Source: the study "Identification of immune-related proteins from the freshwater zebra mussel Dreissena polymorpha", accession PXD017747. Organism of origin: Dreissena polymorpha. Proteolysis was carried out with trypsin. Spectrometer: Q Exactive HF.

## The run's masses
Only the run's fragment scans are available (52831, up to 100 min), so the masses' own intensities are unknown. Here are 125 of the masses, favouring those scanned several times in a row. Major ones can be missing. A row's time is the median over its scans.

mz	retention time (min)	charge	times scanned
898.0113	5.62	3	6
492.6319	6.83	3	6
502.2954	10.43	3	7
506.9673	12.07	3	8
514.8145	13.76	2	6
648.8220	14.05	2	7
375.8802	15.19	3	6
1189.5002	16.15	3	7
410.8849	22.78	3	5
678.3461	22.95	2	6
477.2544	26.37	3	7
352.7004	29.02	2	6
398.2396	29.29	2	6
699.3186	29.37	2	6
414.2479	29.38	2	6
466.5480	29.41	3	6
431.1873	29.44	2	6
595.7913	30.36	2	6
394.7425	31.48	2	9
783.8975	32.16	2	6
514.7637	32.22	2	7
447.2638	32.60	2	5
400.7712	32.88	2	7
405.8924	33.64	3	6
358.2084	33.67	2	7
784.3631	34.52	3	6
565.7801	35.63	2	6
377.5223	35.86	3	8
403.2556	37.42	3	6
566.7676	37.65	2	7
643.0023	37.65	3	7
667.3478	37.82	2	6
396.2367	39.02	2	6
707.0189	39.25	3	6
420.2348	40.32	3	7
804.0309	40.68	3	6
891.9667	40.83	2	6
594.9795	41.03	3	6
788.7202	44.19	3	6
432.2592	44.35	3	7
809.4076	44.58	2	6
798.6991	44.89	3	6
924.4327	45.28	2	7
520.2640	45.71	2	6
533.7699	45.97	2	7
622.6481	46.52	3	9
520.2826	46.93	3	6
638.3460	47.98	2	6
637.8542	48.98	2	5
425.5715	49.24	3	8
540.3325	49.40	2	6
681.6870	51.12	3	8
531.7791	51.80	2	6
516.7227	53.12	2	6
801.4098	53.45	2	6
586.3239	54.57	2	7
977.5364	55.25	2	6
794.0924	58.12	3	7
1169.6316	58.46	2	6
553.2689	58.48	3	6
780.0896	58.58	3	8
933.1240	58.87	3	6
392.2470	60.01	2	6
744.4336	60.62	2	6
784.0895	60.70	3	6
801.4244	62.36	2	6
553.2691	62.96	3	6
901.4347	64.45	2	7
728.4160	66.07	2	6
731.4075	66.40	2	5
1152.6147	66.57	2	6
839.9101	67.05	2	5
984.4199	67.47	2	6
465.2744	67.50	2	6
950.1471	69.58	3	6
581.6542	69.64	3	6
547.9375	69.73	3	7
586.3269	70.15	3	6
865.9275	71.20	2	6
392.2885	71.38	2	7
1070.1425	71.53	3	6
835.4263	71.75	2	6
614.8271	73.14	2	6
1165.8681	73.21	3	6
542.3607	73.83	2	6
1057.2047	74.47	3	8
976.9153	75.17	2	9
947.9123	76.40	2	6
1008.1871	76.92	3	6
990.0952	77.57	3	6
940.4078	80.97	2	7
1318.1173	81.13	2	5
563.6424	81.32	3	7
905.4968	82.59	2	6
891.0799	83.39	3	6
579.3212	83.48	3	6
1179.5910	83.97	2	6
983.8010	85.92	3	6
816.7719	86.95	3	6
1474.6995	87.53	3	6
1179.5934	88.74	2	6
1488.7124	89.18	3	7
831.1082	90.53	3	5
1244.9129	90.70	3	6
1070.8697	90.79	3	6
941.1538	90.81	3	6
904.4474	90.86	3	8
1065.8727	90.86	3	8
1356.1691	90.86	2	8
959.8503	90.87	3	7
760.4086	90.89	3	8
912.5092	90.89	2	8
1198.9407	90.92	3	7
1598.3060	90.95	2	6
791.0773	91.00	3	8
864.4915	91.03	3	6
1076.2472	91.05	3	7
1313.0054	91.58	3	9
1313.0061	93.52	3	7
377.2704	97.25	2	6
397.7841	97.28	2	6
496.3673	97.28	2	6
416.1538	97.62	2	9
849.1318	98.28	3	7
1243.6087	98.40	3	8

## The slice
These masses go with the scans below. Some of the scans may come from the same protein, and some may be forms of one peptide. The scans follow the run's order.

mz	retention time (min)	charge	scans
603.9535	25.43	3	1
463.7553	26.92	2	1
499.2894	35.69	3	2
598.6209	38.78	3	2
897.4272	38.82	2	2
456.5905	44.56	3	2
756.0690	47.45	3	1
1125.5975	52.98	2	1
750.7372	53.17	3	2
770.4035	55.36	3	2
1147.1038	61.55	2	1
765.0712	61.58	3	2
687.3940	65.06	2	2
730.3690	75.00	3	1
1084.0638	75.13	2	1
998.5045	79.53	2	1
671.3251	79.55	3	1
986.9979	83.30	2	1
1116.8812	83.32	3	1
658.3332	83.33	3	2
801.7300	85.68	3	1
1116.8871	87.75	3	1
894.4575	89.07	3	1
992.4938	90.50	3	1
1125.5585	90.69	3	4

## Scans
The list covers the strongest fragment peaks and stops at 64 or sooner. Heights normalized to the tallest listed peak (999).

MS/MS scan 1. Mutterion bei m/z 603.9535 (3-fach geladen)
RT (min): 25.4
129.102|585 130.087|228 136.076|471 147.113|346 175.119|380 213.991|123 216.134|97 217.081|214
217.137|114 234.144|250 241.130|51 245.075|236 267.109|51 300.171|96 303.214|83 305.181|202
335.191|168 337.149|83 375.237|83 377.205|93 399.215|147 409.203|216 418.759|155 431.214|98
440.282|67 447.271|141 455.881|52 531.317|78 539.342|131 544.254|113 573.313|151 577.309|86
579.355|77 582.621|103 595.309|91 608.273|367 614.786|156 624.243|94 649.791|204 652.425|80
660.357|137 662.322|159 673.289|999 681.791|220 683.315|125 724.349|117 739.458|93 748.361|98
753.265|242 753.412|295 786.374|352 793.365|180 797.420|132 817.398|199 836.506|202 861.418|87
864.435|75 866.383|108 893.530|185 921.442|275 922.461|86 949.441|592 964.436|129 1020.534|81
Peak assignments: 147.113 -> y1; 234.144 -> y2; 335.191 -> y3; 595.309 -> y5; 724.349 -> y6; 861.418 -> y7; 431.214 -> y7(2+); 673.289 -> b6; 337.149 -> b6(2+); 786.374 -> b7; 949.441 -> b8; 608.273 -> b10(2+); 681.791 -> b11(2+); 129.102 -> y1-H2O; 130.087 -> y1-NH3; 216.134 -> y2-H2O; 531.317 -> y5-CH4SO; 577.309 -> y5-H2O; 660.357 -> y6-CH4SO; 797.420 -> y7-CH4SO; 241.130 -> b2-NH3; 921.442 -> a8; 582.621 -> precursor-CH4SO(3+); 267.109 -> int(HE); 136.076 -> imm Y
Leading candidate: TREGNDLYHEM(+15.99)ITSK
Confidence in the match: 0.99
Source protein: ATP synthase subunit beta (DPMN_063231, A0A9D4HJY7)

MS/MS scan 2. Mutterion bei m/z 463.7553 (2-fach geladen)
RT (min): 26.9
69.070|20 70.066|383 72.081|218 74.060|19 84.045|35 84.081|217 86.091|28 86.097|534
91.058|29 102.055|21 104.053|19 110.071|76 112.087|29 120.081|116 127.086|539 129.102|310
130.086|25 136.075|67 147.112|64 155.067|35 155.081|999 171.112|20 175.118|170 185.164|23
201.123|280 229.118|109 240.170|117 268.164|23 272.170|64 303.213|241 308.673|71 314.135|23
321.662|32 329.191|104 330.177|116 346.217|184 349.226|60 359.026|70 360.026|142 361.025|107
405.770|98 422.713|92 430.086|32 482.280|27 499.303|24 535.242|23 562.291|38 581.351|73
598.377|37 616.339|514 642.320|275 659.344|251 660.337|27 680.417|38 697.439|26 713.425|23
Peak assignments: 175.118 -> y1; 346.217 -> y2; 562.291 -> y4; 659.344 -> y5; 330.177 -> y5(2+); 155.081 -> b2; 268.164 -> b3; 329.191 -> y2-NH3; 642.320 -> y5-NH3; 321.662 -> y5-NH3(2+); 127.086 -> a2; 240.170 -> a3; 314.135 -> int(PTD); 70.066 -> imm P; 74.060 -> imm T; 86.097 -> imm L/I; 112.087 -> imm R-NH3
Leading candidate: GPIPTDK(+43.01)R
Confidence in the match: 0.90
Source protein: ATP synthase subunit beta (DPMN_063231, A0A9D4HJY7)

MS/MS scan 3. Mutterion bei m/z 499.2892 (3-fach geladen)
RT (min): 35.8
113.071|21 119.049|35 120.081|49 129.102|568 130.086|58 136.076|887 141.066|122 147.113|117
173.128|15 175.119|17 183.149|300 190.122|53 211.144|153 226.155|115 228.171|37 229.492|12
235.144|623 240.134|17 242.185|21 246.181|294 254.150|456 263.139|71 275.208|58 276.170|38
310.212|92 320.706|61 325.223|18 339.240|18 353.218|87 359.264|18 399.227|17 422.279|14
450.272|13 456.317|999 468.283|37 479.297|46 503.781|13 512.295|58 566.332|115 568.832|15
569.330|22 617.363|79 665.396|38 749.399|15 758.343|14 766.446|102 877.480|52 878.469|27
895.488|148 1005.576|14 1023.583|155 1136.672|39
Peak assignments: 147.113 -> y1; 275.208 -> y2; 422.279 -> y3; 479.297 -> y4; 566.332 -> y5; 665.396 -> y6; 766.446 -> y7; 895.488 -> y8; 1023.583 -> y9; 512.295 -> y9(2+); 1136.672 -> y10; 568.832 -> y10(2+); 617.363 -> y11(2+); 263.139 -> b2; 129.102 -> y1-H2O; 130.086 -> y1-NH3; 877.480 -> y8-H2O; 878.469 -> y8-NH3; 1005.576 -> y9-H2O; 503.781 -> y9-NH3(2+); 235.144 -> a2; 183.149 -> int(PL-CO); 211.144 -> int(PL); 242.185 -> int(LK); 276.170 -> int(FK); 310.212 -> int(VPL); 339.240 -> int(PLK); 468.283 -> int(PLKE); 569.330 -> int(PLKET); 120.081 -> imm F; 136.076 -> imm Y
Leading candidate: YVPLKETVSGFKK
Confidence in the match: 0.99
Source protein: ATP synthase subunit beta (DPMN_063231, A0A9D4HJY7)

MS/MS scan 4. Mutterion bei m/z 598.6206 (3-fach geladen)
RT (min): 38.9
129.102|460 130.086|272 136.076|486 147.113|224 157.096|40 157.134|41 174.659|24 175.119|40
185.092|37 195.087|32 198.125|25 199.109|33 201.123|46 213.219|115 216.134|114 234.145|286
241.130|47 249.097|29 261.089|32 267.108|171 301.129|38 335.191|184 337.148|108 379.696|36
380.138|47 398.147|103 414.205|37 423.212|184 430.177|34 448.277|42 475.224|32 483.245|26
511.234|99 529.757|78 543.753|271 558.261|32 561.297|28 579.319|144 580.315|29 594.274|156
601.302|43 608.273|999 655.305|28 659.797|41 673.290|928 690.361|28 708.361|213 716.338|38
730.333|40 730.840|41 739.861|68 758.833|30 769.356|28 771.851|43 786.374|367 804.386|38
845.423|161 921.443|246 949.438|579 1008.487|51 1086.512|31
Compared with scan 1, the neutral mass is about 16.00 Da lighter. The peaks in common include that scan's b6, b6(2+), b7, b8, b10(2+), y1, y2 and y3. Shifted by that mass, divided by the ion's charge: that scan's y5 to 579.319, y6 to 708.361, y7 to 845.423, y7(2+) to 423.212.
Peak assignments: 147.113 -> y1; 234.145 -> y2; 335.191 -> y3; 448.277 -> y4; 579.319 -> y5; 708.361 -> y6; 845.423 -> y7; 423.212 -> y7(2+); 1008.487 -> y8; 558.261 -> b5; 673.290 -> b6; 337.148 -> b6(2+); 786.374 -> b7; 949.438 -> b8; 475.224 -> b8(2+); 1086.512 -> b9; 543.753 -> b9(2+); 608.273 -> b10(2+); 730.333 -> b12(2+); 129.102 -> y1-H2O; 130.086 -> y1-NH3; 216.134 -> y2-H2O; 414.205 -> y7-H2O(2+); 241.130 -> b2-NH3; 769.356 -> b7-NH3; 771.851 -> b13-H2O(2+); 921.443 -> a8; 249.097 -> int(HE-H2O); 261.089 -> int(EM); 267.108 -> int(HE); 301.129 -> int(YH); 380.138 -> int(HEM-H2O); 398.147 -> int(HEM); 511.234 -> int(HEMI); 136.076 -> imm Y; 730.840 -> b12(2+)+i
Leading candidate: TREGNDLYHEMITSK
Confidence in the match: 0.99
Source protein: ATP synthase subunit beta (DPMN_063231, A0A9D4HJY7)

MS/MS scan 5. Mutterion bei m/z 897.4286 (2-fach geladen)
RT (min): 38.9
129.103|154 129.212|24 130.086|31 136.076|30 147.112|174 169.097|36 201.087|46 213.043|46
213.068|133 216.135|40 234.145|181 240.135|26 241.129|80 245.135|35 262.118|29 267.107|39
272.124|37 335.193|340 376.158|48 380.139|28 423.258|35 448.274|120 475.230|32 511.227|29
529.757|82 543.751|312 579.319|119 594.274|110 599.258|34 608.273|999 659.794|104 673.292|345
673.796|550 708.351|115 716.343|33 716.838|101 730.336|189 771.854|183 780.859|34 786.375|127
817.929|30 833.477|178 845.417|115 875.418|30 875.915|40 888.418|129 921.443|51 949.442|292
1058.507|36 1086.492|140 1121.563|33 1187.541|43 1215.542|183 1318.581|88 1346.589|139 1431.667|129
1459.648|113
The same neutral mass as scan 4, at another charge and at about the same time. The peaks in common include scan 4's b12(2+), y1, y2, y3, y4, y5, y6 and y7.
Peak assignments: 147.112 -> y1; 234.145 -> y2; 335.193 -> y3; 448.274 -> y4; 579.319 -> y5; 708.351 -> y6; 845.417 -> y7; 1121.563 -> y9; 673.292 -> b6; 786.375 -> b7; 949.442 -> b8; 475.230 -> b8(2+); 1086.492 -> b9; 543.751 -> b9(2+); 1215.542 -> b10; 608.273 -> b10(2+); 1346.589 -> b11; 673.796 -> b11(2+); 1459.648 -> b12; 730.336 -> b12(2+); 780.859 -> b13(2+); 129.103 -> y1-H2O; 130.086 -> y1-NH3; 216.135 -> y2-H2O; 241.129 -> b2-NH3; 599.258 -> b10-H2O(2+); 771.854 -> b13-H2O(2+); 921.443 -> a8; 1058.507 -> a9; 1187.541 -> a10; 1318.581 -> a11; 1431.667 -> a12; 888.418 -> precursor-H2O(2+); 267.107 -> int(HE); 136.076 -> imm Y
Leading candidate: TREGNDLYHEMITSK
Confidence in the match: 0.99
Source protein: ATP synthase subunit beta (DPMN_063231, A0A9D4HJY7)

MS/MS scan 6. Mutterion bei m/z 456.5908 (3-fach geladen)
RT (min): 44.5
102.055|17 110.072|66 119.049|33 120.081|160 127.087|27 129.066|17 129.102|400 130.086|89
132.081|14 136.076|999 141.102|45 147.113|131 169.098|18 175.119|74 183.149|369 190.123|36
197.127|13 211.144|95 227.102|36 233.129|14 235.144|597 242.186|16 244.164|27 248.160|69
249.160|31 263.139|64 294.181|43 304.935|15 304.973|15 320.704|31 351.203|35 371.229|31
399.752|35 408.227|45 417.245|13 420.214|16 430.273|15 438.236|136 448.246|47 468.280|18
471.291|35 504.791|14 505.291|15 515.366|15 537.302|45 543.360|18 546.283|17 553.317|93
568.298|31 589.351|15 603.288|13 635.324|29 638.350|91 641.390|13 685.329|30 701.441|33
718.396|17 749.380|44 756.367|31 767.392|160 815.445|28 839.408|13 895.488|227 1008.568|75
Compared with scan 3, the neutral mass is about 128.10 Da lighter. Recurring here: scan 3's b2 and y1. Shifted by that mass: scan 3's y3 to 294.181 (y2 here), y4 to 351.203 (y3 here), y5 to 438.236 (y4 here), y6 to 537.302 (y5 here), y7 to 638.350 (y6 here).
Peak assignments: 147.113 -> y1; 294.181 -> y2; 351.203 -> y3; 438.236 -> y4; 537.302 -> y5; 638.350 -> y6; 767.392 -> y7; 895.488 -> y8; 448.246 -> y8(2+); 1008.568 -> y9; 504.791 -> y9(2+); 553.317 -> y10(2+); 263.139 -> b2; 129.102 -> y1-H2O; 130.086 -> y1-NH3; 749.380 -> y7-H2O; 235.144 -> a2; 183.149 -> int(PL-CO); 197.127 -> int(VP); 211.144 -> int(PL); 242.186 -> int(LK); 371.229 -> int(LKE); 468.280 -> int(PLKE); 102.055 -> imm E; 120.081 -> imm F; 136.076 -> imm Y; 505.291 -> y9(2+)+i
Leading candidate: YVPLKETVSGFK
Confidence in the match: 0.99
Source protein: ATP synthase subunit beta (DPMN_063231, A0A9D4HJY7)

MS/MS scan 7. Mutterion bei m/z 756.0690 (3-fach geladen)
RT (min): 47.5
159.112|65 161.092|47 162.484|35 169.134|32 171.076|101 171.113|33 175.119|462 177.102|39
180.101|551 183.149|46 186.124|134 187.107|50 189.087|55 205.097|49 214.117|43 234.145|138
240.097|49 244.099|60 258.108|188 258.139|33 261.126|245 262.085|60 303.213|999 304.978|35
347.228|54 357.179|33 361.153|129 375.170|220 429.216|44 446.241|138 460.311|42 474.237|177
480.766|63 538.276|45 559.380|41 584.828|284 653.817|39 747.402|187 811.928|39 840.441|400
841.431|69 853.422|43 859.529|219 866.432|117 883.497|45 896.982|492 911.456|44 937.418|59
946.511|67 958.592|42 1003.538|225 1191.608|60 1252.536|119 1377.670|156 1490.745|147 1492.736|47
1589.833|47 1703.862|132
Peak assignments: 175.119 -> y1; 303.213 -> y2; 883.497 -> y8; 584.828 -> y10(2+); 747.402 -> y13(2+); 811.928 -> y14(2+); 840.441 -> y15(2+); 896.982 -> y16(2+); 946.511 -> y17(2+); 1003.538 -> y18(2+); 261.126 -> b2; 375.170 -> b3; 474.237 -> b4; 853.422 -> b8-NH3; 446.241 -> a4; 171.113 -> int(IG); 186.124 -> int(NV-CO); 214.117 -> int(NV); 262.085 -> int(M(+15.99)N); 361.153 -> int(M(+15.99)NV)
Leading candidate: IM(+15.99)NVIGEPIDERGPIPTDKR
Confidence in the match: 0.99
Source protein: ATP synthase subunit beta (DPMN_063231, A0A9D4HJY7)
Apparently also in the isolation window: STSVGKKPDQYDVGSGVVLLSK, 3+, precursor 755.41. Ions: 189.087 -> b2; 234.145 -> y2; 347.228 -> y3; 460.311 -> y4; 559.380 -> y5; 859.529 -> y9; 958.592 -> y10

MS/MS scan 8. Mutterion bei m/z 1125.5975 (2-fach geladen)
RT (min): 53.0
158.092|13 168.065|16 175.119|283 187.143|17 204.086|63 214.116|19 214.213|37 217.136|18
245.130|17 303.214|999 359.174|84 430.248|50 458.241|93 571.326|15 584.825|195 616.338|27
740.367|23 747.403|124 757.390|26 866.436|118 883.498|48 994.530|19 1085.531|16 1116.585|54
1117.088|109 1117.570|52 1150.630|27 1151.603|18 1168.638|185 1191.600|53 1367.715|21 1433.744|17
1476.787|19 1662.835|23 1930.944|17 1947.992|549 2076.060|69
Relative to scan 7, this peptide measures about 16.00 Da lighter. The peaks in common include scan 7's y1, y2, y8, y10(2+) and y13(2+). Shifted by that mass: that scan's b3 to 359.174, b4 to 458.241.
Peak assignments: 175.119 -> y1; 303.214 -> y2; 616.338 -> y5; 883.498 -> y8; 1168.638 -> y10; 584.825 -> y10(2+); 747.403 -> y13(2+); 245.130 -> b2; 359.174 -> b3; 458.241 -> b4; 571.326 -> b5; 757.390 -> b7; 1947.992 -> b18; 2076.060 -> b19; 158.092 -> y1-NH3; 1150.630 -> y10-H2O; 1151.603 -> y10-NH3; 1476.787 -> y13-NH3; 1662.835 -> y15-NH3; 994.530 -> y18-H2O(2+); 740.367 -> b7-NH3; 1930.944 -> b18-NH3; 217.136 -> a2; 430.248 -> a4; 1116.585 -> precursor-H2O(2+); 1117.088 -> precursor-NH3(2+); 214.116 -> int(NV)
Leading candidate: IMNVIGEPIDERGPIPTDKR
Confidence in the match: 0.99
Source protein: ATP synthase subunit beta (DPMN_063231, A0A9D4HJY7)

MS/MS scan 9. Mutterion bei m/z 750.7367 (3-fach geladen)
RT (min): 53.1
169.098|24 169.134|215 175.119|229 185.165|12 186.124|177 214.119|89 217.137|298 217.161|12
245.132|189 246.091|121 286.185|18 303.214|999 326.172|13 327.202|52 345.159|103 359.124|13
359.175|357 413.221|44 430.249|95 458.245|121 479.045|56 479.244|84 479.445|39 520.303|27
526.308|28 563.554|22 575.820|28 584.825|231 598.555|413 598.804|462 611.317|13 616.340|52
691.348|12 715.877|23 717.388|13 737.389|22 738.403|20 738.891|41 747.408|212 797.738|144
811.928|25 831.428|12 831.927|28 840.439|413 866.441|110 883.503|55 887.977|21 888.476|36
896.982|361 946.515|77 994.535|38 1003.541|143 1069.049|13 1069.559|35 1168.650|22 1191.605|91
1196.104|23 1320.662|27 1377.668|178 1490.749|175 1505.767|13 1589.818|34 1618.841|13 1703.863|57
Same neutral mass as scan 8, in a different charge state and at about the same time. Recurring here: scan 8's b4, y1, y2, y5, y8, y10, y10(2+) and y13(2+).
Peak assignments: 175.119 -> y1; 303.214 -> y2; 616.340 -> y5; 883.503 -> y8; 520.303 -> y9(2+); 1168.650 -> y10; 584.825 -> y10(2+); 747.408 -> y13(2+); 811.928 -> y14(2+); 840.439 -> y15(2+); 896.982 -> y16(2+); 946.515 -> y17(2+); 1003.541 -> y18(2+); 1069.049 -> y19(2+); 245.132 -> b2; 359.175 -> b3; 458.245 -> b4; 286.185 -> y2-NH3; 575.820 -> y10-H2O(2+); 738.403 -> y13-H2O(2+); 738.891 -> y13-NH3(2+); 831.428 -> y15-H2O(2+); 831.927 -> y15-NH3(2+); 887.977 -> y16-H2O(2+); 888.476 -> y16-NH3(2+); 994.535 -> y18-H2O(2+); 611.317 -> b6-NH3; 217.137 -> a2; 430.249 -> a4; 186.124 -> int(NV-CO); 214.119 -> int(NV); 246.091 -> int(MN); 326.172 -> int(PID); 327.202 -> int(NVI); 345.159 -> int(MNV)
Leading candidate: IMNVIGEPIDERGPIPTDKR
Confidence in the match: 0.99
Source protein: ATP synthase subunit beta (DPMN_063231, A0A9D4HJY7)

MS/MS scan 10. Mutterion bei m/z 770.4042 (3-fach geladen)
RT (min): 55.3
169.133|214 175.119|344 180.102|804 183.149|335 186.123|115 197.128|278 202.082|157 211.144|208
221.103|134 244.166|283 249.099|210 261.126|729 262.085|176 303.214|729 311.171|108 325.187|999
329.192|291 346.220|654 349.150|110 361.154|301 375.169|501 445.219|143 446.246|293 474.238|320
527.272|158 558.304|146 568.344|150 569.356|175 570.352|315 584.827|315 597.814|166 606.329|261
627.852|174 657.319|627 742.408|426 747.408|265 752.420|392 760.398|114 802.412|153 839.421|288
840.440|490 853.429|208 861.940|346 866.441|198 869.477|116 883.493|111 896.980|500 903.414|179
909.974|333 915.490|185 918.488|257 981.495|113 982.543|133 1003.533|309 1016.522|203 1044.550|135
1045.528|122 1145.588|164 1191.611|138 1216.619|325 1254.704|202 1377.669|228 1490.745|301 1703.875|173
Peak assignments: -
Leading candidate: no peptide assigned

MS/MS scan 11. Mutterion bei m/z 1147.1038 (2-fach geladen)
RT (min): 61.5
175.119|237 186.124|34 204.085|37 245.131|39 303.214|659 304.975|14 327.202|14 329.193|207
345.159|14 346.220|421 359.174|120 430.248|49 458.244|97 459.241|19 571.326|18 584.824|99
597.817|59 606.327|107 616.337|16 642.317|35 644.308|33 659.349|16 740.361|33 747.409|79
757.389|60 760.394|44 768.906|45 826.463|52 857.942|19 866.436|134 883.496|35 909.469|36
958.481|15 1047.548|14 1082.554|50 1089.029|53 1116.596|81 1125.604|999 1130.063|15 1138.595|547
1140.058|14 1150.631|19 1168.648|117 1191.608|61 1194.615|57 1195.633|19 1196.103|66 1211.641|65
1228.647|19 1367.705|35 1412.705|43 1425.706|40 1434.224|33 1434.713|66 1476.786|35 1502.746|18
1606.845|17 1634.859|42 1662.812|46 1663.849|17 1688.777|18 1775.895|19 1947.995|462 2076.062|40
Compared with scan 9, the neutral mass is about 43.00 Da heavier. Shared peaks include scan 9's b2, b3, b4 and y1. Shifted by that mass, divided by the ion's charge: that scan's y2 to 346.220, y5 to 659.349, y10 to 1211.641, y10(2+) to 606.327, y13(2+) to 768.906.
Peak assignments: 175.119 -> y1; 346.220 -> y2; 659.349 -> y5; 1211.641 -> y10; 606.327 -> y10(2+); 768.906 -> y13(2+); 245.131 -> b2; 359.174 -> b3; 458.244 -> b4; 571.326 -> b5; 757.389 -> b7; 1082.554 -> b10; 1367.705 -> b12; 1634.859 -> b15; 1947.995 -> b18; 329.193 -> y2-NH3; 642.317 -> y5-NH3; 909.469 -> y8-NH3; 1194.615 -> y10-NH3; 597.817 -> y10-NH3(2+); 760.394 -> y13-NH3(2+); 740.361 -> b7-NH3; 857.942 -> b16-NH3(2+); 430.248 -> a4; 1138.595 -> precursor-NH3(2+); 327.202 -> int(NVI); 345.159 -> int(MNV)
Leading candidate: IMNVIGEPIDERGPIPTDK(+43.01)R
Confidence in the match: 0.90
Source protein: ATP synthase subunit beta (DPMN_063231, A0A9D4HJY7)

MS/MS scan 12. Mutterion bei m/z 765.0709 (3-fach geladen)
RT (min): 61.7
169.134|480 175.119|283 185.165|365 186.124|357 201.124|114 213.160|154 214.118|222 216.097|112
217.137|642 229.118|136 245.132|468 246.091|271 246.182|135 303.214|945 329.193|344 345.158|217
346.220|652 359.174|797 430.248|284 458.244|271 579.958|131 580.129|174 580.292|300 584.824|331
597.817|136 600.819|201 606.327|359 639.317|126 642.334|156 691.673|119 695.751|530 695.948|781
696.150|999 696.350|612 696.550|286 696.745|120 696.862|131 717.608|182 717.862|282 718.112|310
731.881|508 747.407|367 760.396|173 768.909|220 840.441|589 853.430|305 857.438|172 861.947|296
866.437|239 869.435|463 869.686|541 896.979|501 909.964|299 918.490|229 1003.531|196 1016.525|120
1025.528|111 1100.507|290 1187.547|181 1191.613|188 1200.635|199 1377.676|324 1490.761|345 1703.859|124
The same neutral mass and time as scan 11, whose b2, b3, b4, y2, y10(2+) and y13(2+) are here too. So this is probably the same peptide, though this scan can't settle it alone.
Peak assignments: -
Leading candidate: unknown

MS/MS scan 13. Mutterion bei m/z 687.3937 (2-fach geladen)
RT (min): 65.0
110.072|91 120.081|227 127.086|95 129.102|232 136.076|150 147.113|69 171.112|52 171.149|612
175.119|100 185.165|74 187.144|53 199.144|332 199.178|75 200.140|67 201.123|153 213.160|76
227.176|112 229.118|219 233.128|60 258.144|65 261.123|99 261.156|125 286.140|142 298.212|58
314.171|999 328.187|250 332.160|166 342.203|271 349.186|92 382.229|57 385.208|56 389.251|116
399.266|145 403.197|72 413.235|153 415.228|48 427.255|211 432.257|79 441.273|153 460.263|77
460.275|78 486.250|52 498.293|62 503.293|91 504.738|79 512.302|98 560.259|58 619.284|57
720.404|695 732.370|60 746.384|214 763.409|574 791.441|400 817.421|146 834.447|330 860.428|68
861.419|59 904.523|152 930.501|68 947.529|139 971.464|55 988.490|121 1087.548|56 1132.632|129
Peak assignments: 147.113 -> y1; 261.156 -> y3; 432.257 -> y4; 503.293 -> y5; 763.409 -> y7; 834.447 -> y8; 947.529 -> y9; 199.144 -> b2; 314.171 -> b3; 427.255 -> b4; 129.102 -> y1-H2O; 415.228 -> y4-NH3; 746.384 -> y7-NH3; 817.421 -> y8-NH3; 930.501 -> y9-NH3; 171.149 -> a2; 201.123 -> int(DL-CO); 227.176 -> int(LL); 229.118 -> int(DL); 233.128 -> int(PY-CO); 261.123 -> int(PY); 298.212 -> int(LLA); 328.187 -> int(VDL); 332.160 -> int(APY); 342.203 -> int(DLL); 403.197 -> int(APYA); 441.273 -> int(VDLL); 136.076 -> imm Y
Leading candidate: VVDLLAPYAK(+43.01)GGK
Confidence in the match: 0.90
Source protein: ATP synthase subunit beta (DPMN_063231, A0A9D4HJY7)

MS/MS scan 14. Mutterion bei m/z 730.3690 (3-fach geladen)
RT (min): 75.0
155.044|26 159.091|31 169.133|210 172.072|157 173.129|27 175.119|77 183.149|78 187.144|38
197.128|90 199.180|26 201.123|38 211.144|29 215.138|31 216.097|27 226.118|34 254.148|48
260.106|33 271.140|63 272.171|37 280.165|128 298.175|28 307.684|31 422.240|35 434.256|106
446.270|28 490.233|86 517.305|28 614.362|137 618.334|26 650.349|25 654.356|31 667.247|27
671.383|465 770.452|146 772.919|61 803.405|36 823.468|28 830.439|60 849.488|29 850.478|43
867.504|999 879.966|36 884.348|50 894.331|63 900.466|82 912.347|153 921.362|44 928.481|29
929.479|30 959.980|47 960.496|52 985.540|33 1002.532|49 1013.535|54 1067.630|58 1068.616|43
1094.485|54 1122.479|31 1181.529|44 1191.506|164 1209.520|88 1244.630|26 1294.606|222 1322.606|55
Peak assignments: 175.119 -> y1; 446.270 -> y4; 517.305 -> y5; 614.362 -> y6; 307.684 -> y6(2+); 671.383 -> y7; 770.452 -> y8; 867.504 -> y9; 434.256 -> y9(2+); 1067.630 -> y11; 830.439 -> y17(2+); 879.966 -> y18(2+); 959.980 -> y19(2+); 172.072 -> b2; 271.140 -> b3; 667.247 -> b6; 912.347 -> b9; 1122.479 -> b11; 1209.520 -> b12; 1322.606 -> b13; 654.356 -> y7-NH3; 849.488 -> y9-H2O; 850.478 -> y9-NH3; 155.044 -> b2-NH3; 894.331 -> b9-H2O; 1191.506 -> b12-H2O; 884.348 -> a9; 1094.485 -> a11; 1181.529 -> a12; 1294.606 -> a13; 169.133 -> int(PV-CO); 173.129 -> int(IS-CO); 183.149 -> int(PI-CO); 187.144 -> int(TL-CO); 197.128 -> int(PV); 201.123 -> int(IS); 211.144 -> int(PI); 215.138 -> int(TL); 226.118 -> int(GPA); 254.148 -> int(PVG); 260.106 -> int(VC(+57.02)); 280.165 -> int(SPI-H2O); 298.175 -> int(SPI); 422.240 -> int(PVGPA)
Leading candidate: GNVC(+57.02)VDTGSPISIPVGPATLGR and a sodium ion in place of a proton (+21.982 Da), position not fixed by the fragments
Confidence in the match: 0.90
Source protein: ATP synthase subunit beta (DPMN_063231, A0A9D4HJY7)

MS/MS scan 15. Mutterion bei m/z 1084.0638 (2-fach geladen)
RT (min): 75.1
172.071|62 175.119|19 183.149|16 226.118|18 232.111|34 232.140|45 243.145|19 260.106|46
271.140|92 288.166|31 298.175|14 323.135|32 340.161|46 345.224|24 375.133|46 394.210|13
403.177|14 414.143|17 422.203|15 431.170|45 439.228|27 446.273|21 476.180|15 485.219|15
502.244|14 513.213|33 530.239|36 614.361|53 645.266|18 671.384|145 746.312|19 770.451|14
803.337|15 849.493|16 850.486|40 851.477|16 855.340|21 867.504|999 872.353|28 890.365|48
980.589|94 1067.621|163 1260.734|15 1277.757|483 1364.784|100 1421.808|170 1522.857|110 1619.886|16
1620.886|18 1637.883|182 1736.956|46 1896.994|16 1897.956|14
Compared with scan 14, the neutral mass is about 21.97 Da lighter. Shared peaks include scan 14's b3, y1, y4, y6, y7, y8, y9 and y11. Moved by the same mass: that scan's b6 to 645.266, b9 to 890.365.
Peak assignments: 175.119 -> y1; 232.140 -> y2; 345.224 -> y3; 446.273 -> y4; 614.361 -> y6; 671.384 -> y7; 770.451 -> y8; 867.504 -> y9; 980.589 -> y10; 1067.621 -> y11; 1277.757 -> y13; 1364.784 -> y14; 1421.808 -> y15; 1522.857 -> y16; 1637.883 -> y17; 1736.956 -> y18; 1896.994 -> y19; 172.071 -> b2; 271.140 -> b3; 431.170 -> b4; 530.239 -> b5; 645.266 -> b6; 746.312 -> b7; 803.337 -> b8; 890.365 -> b9; 849.493 -> y9-H2O; 1260.734 -> y13-NH3; 1619.886 -> y17-H2O; 414.143 -> b4-NH3; 513.213 -> b5-NH3; 872.353 -> b9-H2O; 243.145 -> a3; 403.177 -> a4; 502.244 -> a5; 226.118 -> int(GPA); 232.111 -> int(VC(+57.02)-CO); 260.106 -> int(VC(+57.02)); 298.175 -> int(SPI); 375.133 -> int(C(+57.02)VD); 476.180 -> int(C(+57.02)VDT); 1620.886 -> y17-H2O+i
Leading candidate: GNVC(+57.02)VDTGSPISIPVGPATLGR
Confidence in the match: 0.99
Source protein: ATP synthase subunit beta (DPMN_063231, A0A9D4HJY7)

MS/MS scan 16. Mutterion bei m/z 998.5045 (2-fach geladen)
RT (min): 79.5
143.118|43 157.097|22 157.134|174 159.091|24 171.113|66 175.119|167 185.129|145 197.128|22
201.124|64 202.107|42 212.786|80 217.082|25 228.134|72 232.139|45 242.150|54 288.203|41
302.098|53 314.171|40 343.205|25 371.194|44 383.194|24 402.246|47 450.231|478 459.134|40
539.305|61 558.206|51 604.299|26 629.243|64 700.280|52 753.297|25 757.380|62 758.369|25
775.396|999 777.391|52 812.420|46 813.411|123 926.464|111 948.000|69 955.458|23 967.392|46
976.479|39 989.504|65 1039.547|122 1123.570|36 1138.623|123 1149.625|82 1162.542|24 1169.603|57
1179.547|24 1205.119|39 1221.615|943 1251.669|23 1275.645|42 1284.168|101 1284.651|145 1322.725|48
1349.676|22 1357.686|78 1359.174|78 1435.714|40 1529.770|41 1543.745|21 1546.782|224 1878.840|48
Peak assignments: -
Leading candidate: not identified

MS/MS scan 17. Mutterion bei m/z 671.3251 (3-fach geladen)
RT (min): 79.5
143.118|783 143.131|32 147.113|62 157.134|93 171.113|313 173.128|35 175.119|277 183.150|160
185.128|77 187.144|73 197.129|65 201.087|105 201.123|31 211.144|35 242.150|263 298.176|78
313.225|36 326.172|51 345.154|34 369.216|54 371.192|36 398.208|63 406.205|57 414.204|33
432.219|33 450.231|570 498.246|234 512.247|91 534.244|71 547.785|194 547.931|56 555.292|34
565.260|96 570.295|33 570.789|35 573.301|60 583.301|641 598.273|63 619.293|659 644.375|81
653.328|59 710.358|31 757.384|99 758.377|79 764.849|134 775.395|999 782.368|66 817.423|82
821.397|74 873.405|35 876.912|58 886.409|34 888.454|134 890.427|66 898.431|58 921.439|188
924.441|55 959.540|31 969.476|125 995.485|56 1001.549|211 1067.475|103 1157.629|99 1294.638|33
Peak assignments: 175.119 -> y1; 450.231 -> y4; 565.260 -> y5; 775.395 -> y7; 598.273 -> y11(2+); 764.849 -> y14(2+); 821.397 -> y15(2+); 921.439 -> y17(2+); 171.113 -> b2; 242.150 -> b3; 371.192 -> b4; 432.219 -> y4-H2O; 757.384 -> y7-H2O; 758.377 -> y7-NH3; 876.912 -> y16-H2O(2+); 969.476 -> y18-NH3(2+); 143.118 -> a2; 157.134 -> int(IA-CO); 183.150 -> int(PL-CO); 185.128 -> int(IA); 201.087 -> int(AE); 211.144 -> int(PL); 326.172 -> int(PLD)
Leading candidate: GIAELGIYPAVDPLDSTSR with a calcium ion in place of two protons (+37.947 Da); the site is not settled
Confidence in the match: 0.90
Source protein: ATP synthase subunit beta (DPMN_063231, A0A9D4HJY7)

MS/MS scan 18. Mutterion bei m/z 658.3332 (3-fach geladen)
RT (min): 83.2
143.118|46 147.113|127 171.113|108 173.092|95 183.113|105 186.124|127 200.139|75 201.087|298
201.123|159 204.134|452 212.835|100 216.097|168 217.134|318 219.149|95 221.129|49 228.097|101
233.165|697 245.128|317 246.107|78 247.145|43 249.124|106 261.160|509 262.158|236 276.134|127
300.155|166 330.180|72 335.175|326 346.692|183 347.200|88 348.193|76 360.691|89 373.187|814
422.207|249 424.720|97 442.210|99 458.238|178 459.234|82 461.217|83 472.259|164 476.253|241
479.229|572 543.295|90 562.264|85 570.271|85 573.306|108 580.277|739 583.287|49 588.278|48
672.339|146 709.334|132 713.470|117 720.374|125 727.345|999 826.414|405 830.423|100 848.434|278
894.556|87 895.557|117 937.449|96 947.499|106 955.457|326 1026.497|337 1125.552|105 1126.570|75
Peak assignments: 147.113 -> y1; 204.134 -> y2; 335.175 -> y3; 422.207 -> y4; 479.229 -> y5; 580.277 -> y6; 727.345 -> y7; 826.414 -> y8; 955.457 -> y9; 1026.497 -> y10; 1125.552 -> y11; 261.160 -> b2; 348.193 -> b3; 476.253 -> b4; 573.306 -> b5; 720.374 -> b6; 848.434 -> b7; 947.499 -> b8; 186.124 -> y2-H2O; 461.217 -> y5-H2O; 562.264 -> y6-H2O; 709.334 -> y7-H2O; 937.449 -> y9-H2O; 330.180 -> b3-H2O; 458.238 -> b4-H2O; 830.423 -> b7-H2O; 233.165 -> a2; 143.118 -> int(VA-CO); 171.113 -> int(VA); 173.092 -> int(AE-CO); 183.113 -> int(LS-H2O); 201.087 -> int(AE); 201.123 -> int(LS); 216.097 -> int(SQ); 217.134 -> int(PF-CO); 219.149 -> int(VF-CO); 221.129 -> int(FT-CO); 228.097 -> int(TGS-H2O); 245.128 -> int(PF); 246.107 -> int(TGS); 247.145 -> int(VF); 249.124 -> int(FT); 276.134 -> int(FQ); 300.155 -> int(VAE); 373.187 -> int(QPF); 472.259 -> int(PFQV); 543.295 -> int(PFQVA); 672.339 -> int(PFQVAE)
Leading candidate: FLSQPFQVAEVFTGSMGK
Confidence in the match: 0.99
Source protein: ATP synthase subunit beta (DPMN_063231, A0A9D4HJY7)

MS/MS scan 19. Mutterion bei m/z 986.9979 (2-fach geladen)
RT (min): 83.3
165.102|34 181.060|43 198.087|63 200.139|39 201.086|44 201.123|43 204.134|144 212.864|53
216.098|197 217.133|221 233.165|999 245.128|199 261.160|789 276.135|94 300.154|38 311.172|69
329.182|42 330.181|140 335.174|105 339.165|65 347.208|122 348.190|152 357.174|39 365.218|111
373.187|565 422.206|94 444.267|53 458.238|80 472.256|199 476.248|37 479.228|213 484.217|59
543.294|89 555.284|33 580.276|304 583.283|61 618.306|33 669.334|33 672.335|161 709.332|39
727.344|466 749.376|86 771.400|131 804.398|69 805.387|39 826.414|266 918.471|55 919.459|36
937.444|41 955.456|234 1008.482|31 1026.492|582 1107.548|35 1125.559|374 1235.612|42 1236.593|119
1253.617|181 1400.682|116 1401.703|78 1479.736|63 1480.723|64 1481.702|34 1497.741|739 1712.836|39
The same neutral mass as scan 18, at another charge and at about the same time. Shared peaks include that scan's y4, y5, y6, y7, y8, y9, y10 and y11.
Peak assignments: 204.134 -> y2; 335.174 -> y3; 422.206 -> y4; 479.228 -> y5; 580.276 -> y6; 727.344 -> y7; 826.414 -> y8; 955.456 -> y9; 1026.492 -> y10; 1125.559 -> y11; 1253.617 -> y12; 1400.682 -> y13; 1497.741 -> y14; 749.376 -> y14(2+); 1712.836 -> y16; 261.160 -> b2; 348.190 -> b3; 476.248 -> b4; 709.332 -> y7-H2O; 937.444 -> y9-H2O; 1008.482 -> y10-H2O; 1107.548 -> y11-H2O; 1235.612 -> y12-H2O; 1236.593 -> y12-NH3; 618.306 -> y12-H2O(2+); 1479.736 -> y14-H2O; 1480.723 -> y14-NH3; 804.398 -> y15-H2O(2+); 330.181 -> b3-H2O; 458.238 -> b4-H2O; 233.165 -> a2; 198.087 -> int(SQ-H2O); 201.086 -> int(AE); 201.123 -> int(LS); 216.098 -> int(SQ); 217.133 -> int(PF-CO); 245.128 -> int(PF); 276.135 -> int(FQ); 300.154 -> int(VAE); 311.172 -> int(LSQ-H2O); 329.182 -> int(LSQ); 373.187 -> int(QPF); 472.256 -> int(PFQV); 543.294 -> int(PFQVA); 672.335 -> int(PFQVAE)
Leading candidate: FLSQPFQVAEVFTGSMGK
Confidence in the match: 0.99
Source protein: ATP synthase subunit beta (DPMN_063231, A0A9D4HJY7)

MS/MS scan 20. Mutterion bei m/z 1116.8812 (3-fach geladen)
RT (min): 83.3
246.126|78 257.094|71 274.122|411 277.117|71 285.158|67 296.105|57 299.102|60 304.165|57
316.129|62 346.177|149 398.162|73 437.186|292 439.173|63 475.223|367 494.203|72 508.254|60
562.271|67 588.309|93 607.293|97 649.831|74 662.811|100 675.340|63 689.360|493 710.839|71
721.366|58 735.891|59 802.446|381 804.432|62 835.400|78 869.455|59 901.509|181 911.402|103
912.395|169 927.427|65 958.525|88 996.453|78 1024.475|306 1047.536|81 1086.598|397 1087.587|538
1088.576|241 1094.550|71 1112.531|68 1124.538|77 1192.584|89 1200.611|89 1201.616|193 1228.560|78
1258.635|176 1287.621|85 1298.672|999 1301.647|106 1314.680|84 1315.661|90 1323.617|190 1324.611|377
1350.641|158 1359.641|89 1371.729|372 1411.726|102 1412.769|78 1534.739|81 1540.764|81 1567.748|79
Peak assignments: 304.165 -> y2; 958.525 -> y8; 1087.587 -> y9; 1314.680 -> y11; 1371.729 -> y12; 735.891 -> y13(2+); 911.402 -> b8; 1024.475 -> b9; 710.839 -> b13(2+); 1567.748 -> b14; 1350.641 -> b24-NH3(2+)
Leading candidate: ILDGEMDHIPEVAFYM(+15.99)VGNIEEVVQKAER at M+1
Confidence in the match: 0.90
Source protein: ATP synthase subunit beta (DPMN_063231, A0A9D4HJY7)

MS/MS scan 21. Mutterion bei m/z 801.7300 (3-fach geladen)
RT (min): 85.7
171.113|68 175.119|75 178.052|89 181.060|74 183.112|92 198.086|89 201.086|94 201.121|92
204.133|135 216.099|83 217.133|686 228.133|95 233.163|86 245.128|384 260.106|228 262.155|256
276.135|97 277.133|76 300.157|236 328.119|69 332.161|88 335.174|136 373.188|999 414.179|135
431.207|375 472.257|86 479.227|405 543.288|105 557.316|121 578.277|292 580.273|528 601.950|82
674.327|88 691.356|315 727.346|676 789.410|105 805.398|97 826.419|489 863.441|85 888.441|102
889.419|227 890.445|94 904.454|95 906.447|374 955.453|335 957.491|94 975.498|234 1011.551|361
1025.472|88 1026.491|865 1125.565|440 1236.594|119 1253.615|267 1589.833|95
Compared with scan 19, this peptide measures about 430.19 Da heavier. Shared peaks include that scan's y5, y6, y7, y8, y9, y10, y11 and y12. Moved by the same mass: scan 19's b2 to 691.356 (b5 here), b4 to 906.447 (b7 here).
Peak assignments: 204.133 -> y2; 335.174 -> y3; 479.227 -> y5; 580.273 -> y6; 727.346 -> y7; 826.419 -> y8; 955.453 -> y9; 1026.491 -> y10; 1125.565 -> y11; 1253.615 -> y12; 260.106 -> b2; 431.207 -> b3; 578.277 -> b4; 691.356 -> b5; 906.447 -> b7; 1236.594 -> y12-NH3; 904.454 -> y17-H2O(2+); 414.179 -> b3-NH3; 674.327 -> b5-NH3; 888.441 -> b7-H2O; 889.419 -> b7-NH3; 171.113 -> int(VA); 183.112 -> int(LS-H2O); 198.086 -> int(SQ-H2O); 201.086 -> int(AE); 201.121 -> int(LS); 216.099 -> int(SQ); 217.133 -> int(PF-CO); 228.133 -> int(QV); 245.128 -> int(PF); 276.135 -> int(FQ); 300.157 -> int(VAE); 373.188 -> int(QPF); 472.257 -> int(PFQV); 543.288 -> int(PFQVA)
Leading candidate: MQK(+43.01)FLSQPFQVAEVFTGSMGK
Confidence in the match: 0.90
Source protein: ATP synthase subunit beta (DPMN_063231, A0A9D4HJY7)

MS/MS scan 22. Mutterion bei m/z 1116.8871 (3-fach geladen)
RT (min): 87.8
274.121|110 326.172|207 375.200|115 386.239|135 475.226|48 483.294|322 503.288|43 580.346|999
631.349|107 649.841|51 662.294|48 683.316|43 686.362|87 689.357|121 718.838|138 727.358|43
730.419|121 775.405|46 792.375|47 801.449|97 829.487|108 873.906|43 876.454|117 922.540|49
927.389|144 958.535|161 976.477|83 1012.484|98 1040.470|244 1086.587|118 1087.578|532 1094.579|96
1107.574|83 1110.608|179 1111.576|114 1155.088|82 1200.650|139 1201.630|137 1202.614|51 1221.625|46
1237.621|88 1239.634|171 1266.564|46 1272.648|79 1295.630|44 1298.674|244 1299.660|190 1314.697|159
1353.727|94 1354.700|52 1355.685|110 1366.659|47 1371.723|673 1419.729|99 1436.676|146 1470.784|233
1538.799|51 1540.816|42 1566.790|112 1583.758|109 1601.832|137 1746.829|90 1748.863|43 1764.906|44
Peak assignments: 375.200 -> y3; 503.288 -> y4; 631.349 -> y5; 730.419 -> y6; 829.487 -> y7; 958.535 -> y8; 1087.578 -> y9; 1200.650 -> y10; 1314.697 -> y11; 1371.723 -> y12; 686.362 -> y12(2+); 1470.784 -> y13; 1601.832 -> y14; 1764.906 -> y15; 927.389 -> b8; 1040.470 -> b9; 1266.564 -> b11; 683.316 -> b12(2+); 1436.676 -> b13; 718.838 -> b13(2+); 1583.758 -> b14; 792.375 -> b14(2+); 1746.829 -> b15; 873.906 -> b15(2+); 1353.727 -> y12-H2O; 1354.700 -> y12-NH3; 1202.614 -> y21-NH3(2+); 976.477 -> b9-CH4SO; 326.172 -> int(PEV)
Leading candidate: ILDGEM(+15.99)DHIPEVAFYMVGNIEEVVQKAER at M+1
Confidence in the match: 0.95
Source protein: ATP synthase subunit beta (DPMN_063231, A0A9D4HJY7)

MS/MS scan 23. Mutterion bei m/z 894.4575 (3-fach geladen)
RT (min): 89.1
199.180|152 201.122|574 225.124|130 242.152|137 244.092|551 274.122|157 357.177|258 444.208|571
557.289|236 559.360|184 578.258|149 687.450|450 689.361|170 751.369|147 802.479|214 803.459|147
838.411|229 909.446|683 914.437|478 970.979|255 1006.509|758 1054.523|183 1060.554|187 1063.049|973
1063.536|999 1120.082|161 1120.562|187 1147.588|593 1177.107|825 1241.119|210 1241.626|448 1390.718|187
Peak assignments: 559.360 -> y5; 687.450 -> y6; 802.479 -> y7; 1060.554 -> y9; 1147.588 -> y10; 914.437 -> y16(2+); 970.979 -> y17(2+); 1006.509 -> y18(2+); 1063.049 -> y19(2+); 1177.107 -> y21(2+); 1241.119 -> y22(2+); 201.122 -> b2; 444.208 -> b4; 557.289 -> b5; 1054.523 -> y19-NH3(2+); 244.092 -> int(QD); 357.177 -> int(LQD); 1241.626 -> y22(2+)+i
Leading candidate: SLQDIIAILGMDELSEEDKLTVAR and a sodium ion in place of a proton (+21.982 Da), position not fixed by the fragments
Confidence in the match: 0.90
Source protein: ATP synthase subunit beta (DPMN_063231, A0A9D4HJY7)

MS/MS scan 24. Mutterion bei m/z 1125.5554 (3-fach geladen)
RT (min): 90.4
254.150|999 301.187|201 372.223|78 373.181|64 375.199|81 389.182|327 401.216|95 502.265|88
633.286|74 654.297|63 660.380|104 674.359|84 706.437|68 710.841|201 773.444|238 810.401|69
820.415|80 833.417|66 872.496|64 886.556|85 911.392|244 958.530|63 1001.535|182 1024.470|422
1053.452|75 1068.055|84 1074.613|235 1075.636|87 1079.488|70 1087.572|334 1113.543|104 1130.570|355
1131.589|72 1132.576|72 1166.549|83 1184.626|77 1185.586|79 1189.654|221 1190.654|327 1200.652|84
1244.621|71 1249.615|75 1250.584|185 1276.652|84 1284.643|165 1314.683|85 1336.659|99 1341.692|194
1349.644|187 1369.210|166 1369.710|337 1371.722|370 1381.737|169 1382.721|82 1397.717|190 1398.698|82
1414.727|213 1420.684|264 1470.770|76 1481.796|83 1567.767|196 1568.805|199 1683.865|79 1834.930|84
Peak assignments: 375.199 -> y3; 674.359 -> y5; 872.496 -> y7; 1001.535 -> y8; 1130.570 -> y9; 1414.727 -> y12; 911.392 -> b8; 1024.470 -> b9; 1250.584 -> b11; 1349.644 -> b12; 1420.684 -> b13; 710.841 -> b13(2+); 1567.767 -> b14; 1113.543 -> y9-NH3; 1397.717 -> y12-NH3
Leading candidate: ILDGEMDHIPEVAFYMVGNIEEVVQK(+43.01)AER
Confidence in the match: 0.40
Could also be: another sequence or form 0.60
Source protein: ATP synthase subunit beta (DPMN_063231, A0A9D4HJY7), if the peptide is right

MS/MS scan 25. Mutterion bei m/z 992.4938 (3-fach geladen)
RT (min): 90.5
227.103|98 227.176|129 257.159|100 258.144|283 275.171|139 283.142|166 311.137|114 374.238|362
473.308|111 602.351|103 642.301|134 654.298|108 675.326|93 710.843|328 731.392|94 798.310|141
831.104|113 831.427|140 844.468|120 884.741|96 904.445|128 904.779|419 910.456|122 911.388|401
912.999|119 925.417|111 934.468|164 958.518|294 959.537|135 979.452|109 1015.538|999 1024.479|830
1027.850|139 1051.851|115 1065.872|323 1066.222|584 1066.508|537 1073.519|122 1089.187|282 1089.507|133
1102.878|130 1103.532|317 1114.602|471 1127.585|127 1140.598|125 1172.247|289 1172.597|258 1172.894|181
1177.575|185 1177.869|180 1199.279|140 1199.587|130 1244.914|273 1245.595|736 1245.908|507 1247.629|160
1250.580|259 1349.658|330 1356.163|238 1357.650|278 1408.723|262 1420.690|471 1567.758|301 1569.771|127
Peak assignments: 275.171 -> y2; 374.238 -> y3; 473.308 -> y4; 602.351 -> y5; 731.392 -> y6; 844.468 -> y7; 958.518 -> y8; 1015.538 -> y9; 1114.602 -> y10; 1408.723 -> y12; 227.176 -> b2; 911.388 -> b8; 1024.479 -> b9; 1250.580 -> b11; 1349.658 -> b12; 675.326 -> b12(2+); 1420.690 -> b13; 710.843 -> b13(2+); 1567.758 -> b14; 1066.508 -> b19(2+); 257.159 -> y2-H2O; 258.144 -> y2-NH3; 1103.532 -> b10-H2O; 227.103 -> int(PE); 283.142 -> int(FY-CO); 311.137 -> int(FY)
Leading candidate: ILDGEMDHIPEVAFYMVGNIEEVVQK
Confidence in the match: 0.99
Source protein: ATP synthase subunit beta (DPMN_063231, A0A9D4HJY7)

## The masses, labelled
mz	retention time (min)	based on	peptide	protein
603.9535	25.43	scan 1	TREGNDLYHEM(+15.99)ITSK	ATP synthase subunit beta (A0A9D4HJY7)
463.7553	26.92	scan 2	GPIPTDK(+43.01)R	ATP synthase subunit beta (A0A9D4HJY7)
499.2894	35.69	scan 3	YVPLKETVSGFKK	ATP synthase subunit beta (A0A9D4HJY7)
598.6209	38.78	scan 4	TREGNDLYHEMITSK	ATP synthase subunit beta (A0A9D4HJY7)
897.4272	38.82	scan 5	TREGNDLYHEMITSK	ATP synthase subunit beta (A0A9D4HJY7)
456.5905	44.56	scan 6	YVPLKETVSGFK	ATP synthase subunit beta (A0A9D4HJY7)
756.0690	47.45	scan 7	IM(+15.99)NVIGEPIDERGPIPTDKR	ATP synthase subunit beta (A0A9D4HJY7)
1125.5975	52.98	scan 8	IMNVIGEPIDERGPIPTDKR	ATP synthase subunit beta (A0A9D4HJY7)
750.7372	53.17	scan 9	IMNVIGEPIDERGPIPTDKR	ATP synthase subunit beta (A0A9D4HJY7)
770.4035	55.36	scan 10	unassigned	-
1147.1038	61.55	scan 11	IMNVIGEPIDERGPIPTDK(+43.01)R	ATP synthase subunit beta (A0A9D4HJY7)
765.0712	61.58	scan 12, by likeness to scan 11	IMNVIGEPIDERGPIPTDK(+43.01)R	ATP synthase subunit beta (A0A9D4HJY7)
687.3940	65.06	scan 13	VVDLLAPYAK(+43.01)GGK	ATP synthase subunit beta (A0A9D4HJY7)
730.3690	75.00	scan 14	GNVC(+57.02)VDTGSPISIPVGPATLGR with a sodium ion in place of a proton (+21.982 Da) (unlocalised)	ATP synthase subunit beta (A0A9D4HJY7)
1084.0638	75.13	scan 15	GNVC(+57.02)VDTGSPISIPVGPATLGR	ATP synthase subunit beta (A0A9D4HJY7)
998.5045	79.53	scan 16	unassigned	-
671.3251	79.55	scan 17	GIAELGIYPAVDPLDSTSR, carrying a calcium ion in place of two protons (+37.947 Da) at an undetermined site	ATP synthase subunit beta (A0A9D4HJY7)
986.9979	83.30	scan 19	FLSQPFQVAEVFTGSMGK	ATP synthase subunit beta (A0A9D4HJY7)
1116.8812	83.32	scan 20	ILDGEMDHIPEVAFYM(+15.99)VGNIEEVVQKAER at M+1	ATP synthase subunit beta (A0A9D4HJY7)
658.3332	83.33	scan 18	FLSQPFQVAEVFTGSMGK	ATP synthase subunit beta (A0A9D4HJY7)
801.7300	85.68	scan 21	MQK(+43.01)FLSQPFQVAEVFTGSMGK	ATP synthase subunit beta (A0A9D4HJY7)
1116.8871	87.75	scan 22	ILDGEM(+15.99)DHIPEVAFYMVGNIEEVVQKAER at M+1	ATP synthase subunit beta (A0A9D4HJY7)
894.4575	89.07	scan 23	SLQDIIAILGMDELSEEDKLTVAR plus a sodium ion in place of a proton (+21.982 Da), site not determined	ATP synthase subunit beta (A0A9D4HJY7)
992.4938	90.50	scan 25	ILDGEMDHIPEVAFYMVGNIEEVVQK	ATP synthase subunit beta (A0A9D4HJY7)
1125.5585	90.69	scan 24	ILDGEMDHIPEVAFYMVGNIEEVVQK(+43.01)AER (only a guess)	ATP synthase subunit beta (A0A9D4HJY7), if the peptide is right

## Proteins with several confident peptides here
- Scans 1, 2, 3, 4, 5, 6, 7, 8, 9, 11, 13, 14, 15, 17, 18, 19, 20, 21, 22, 23 and 25: 13 peptides of ATP synthase subunit beta (DPMN_063231, A0A9D4HJY7). These scans cover residues 117-158, 184-196, 235-249, 383-401, 428-451 and 455-517 of its 523 residues. Scan 24 may belong here too.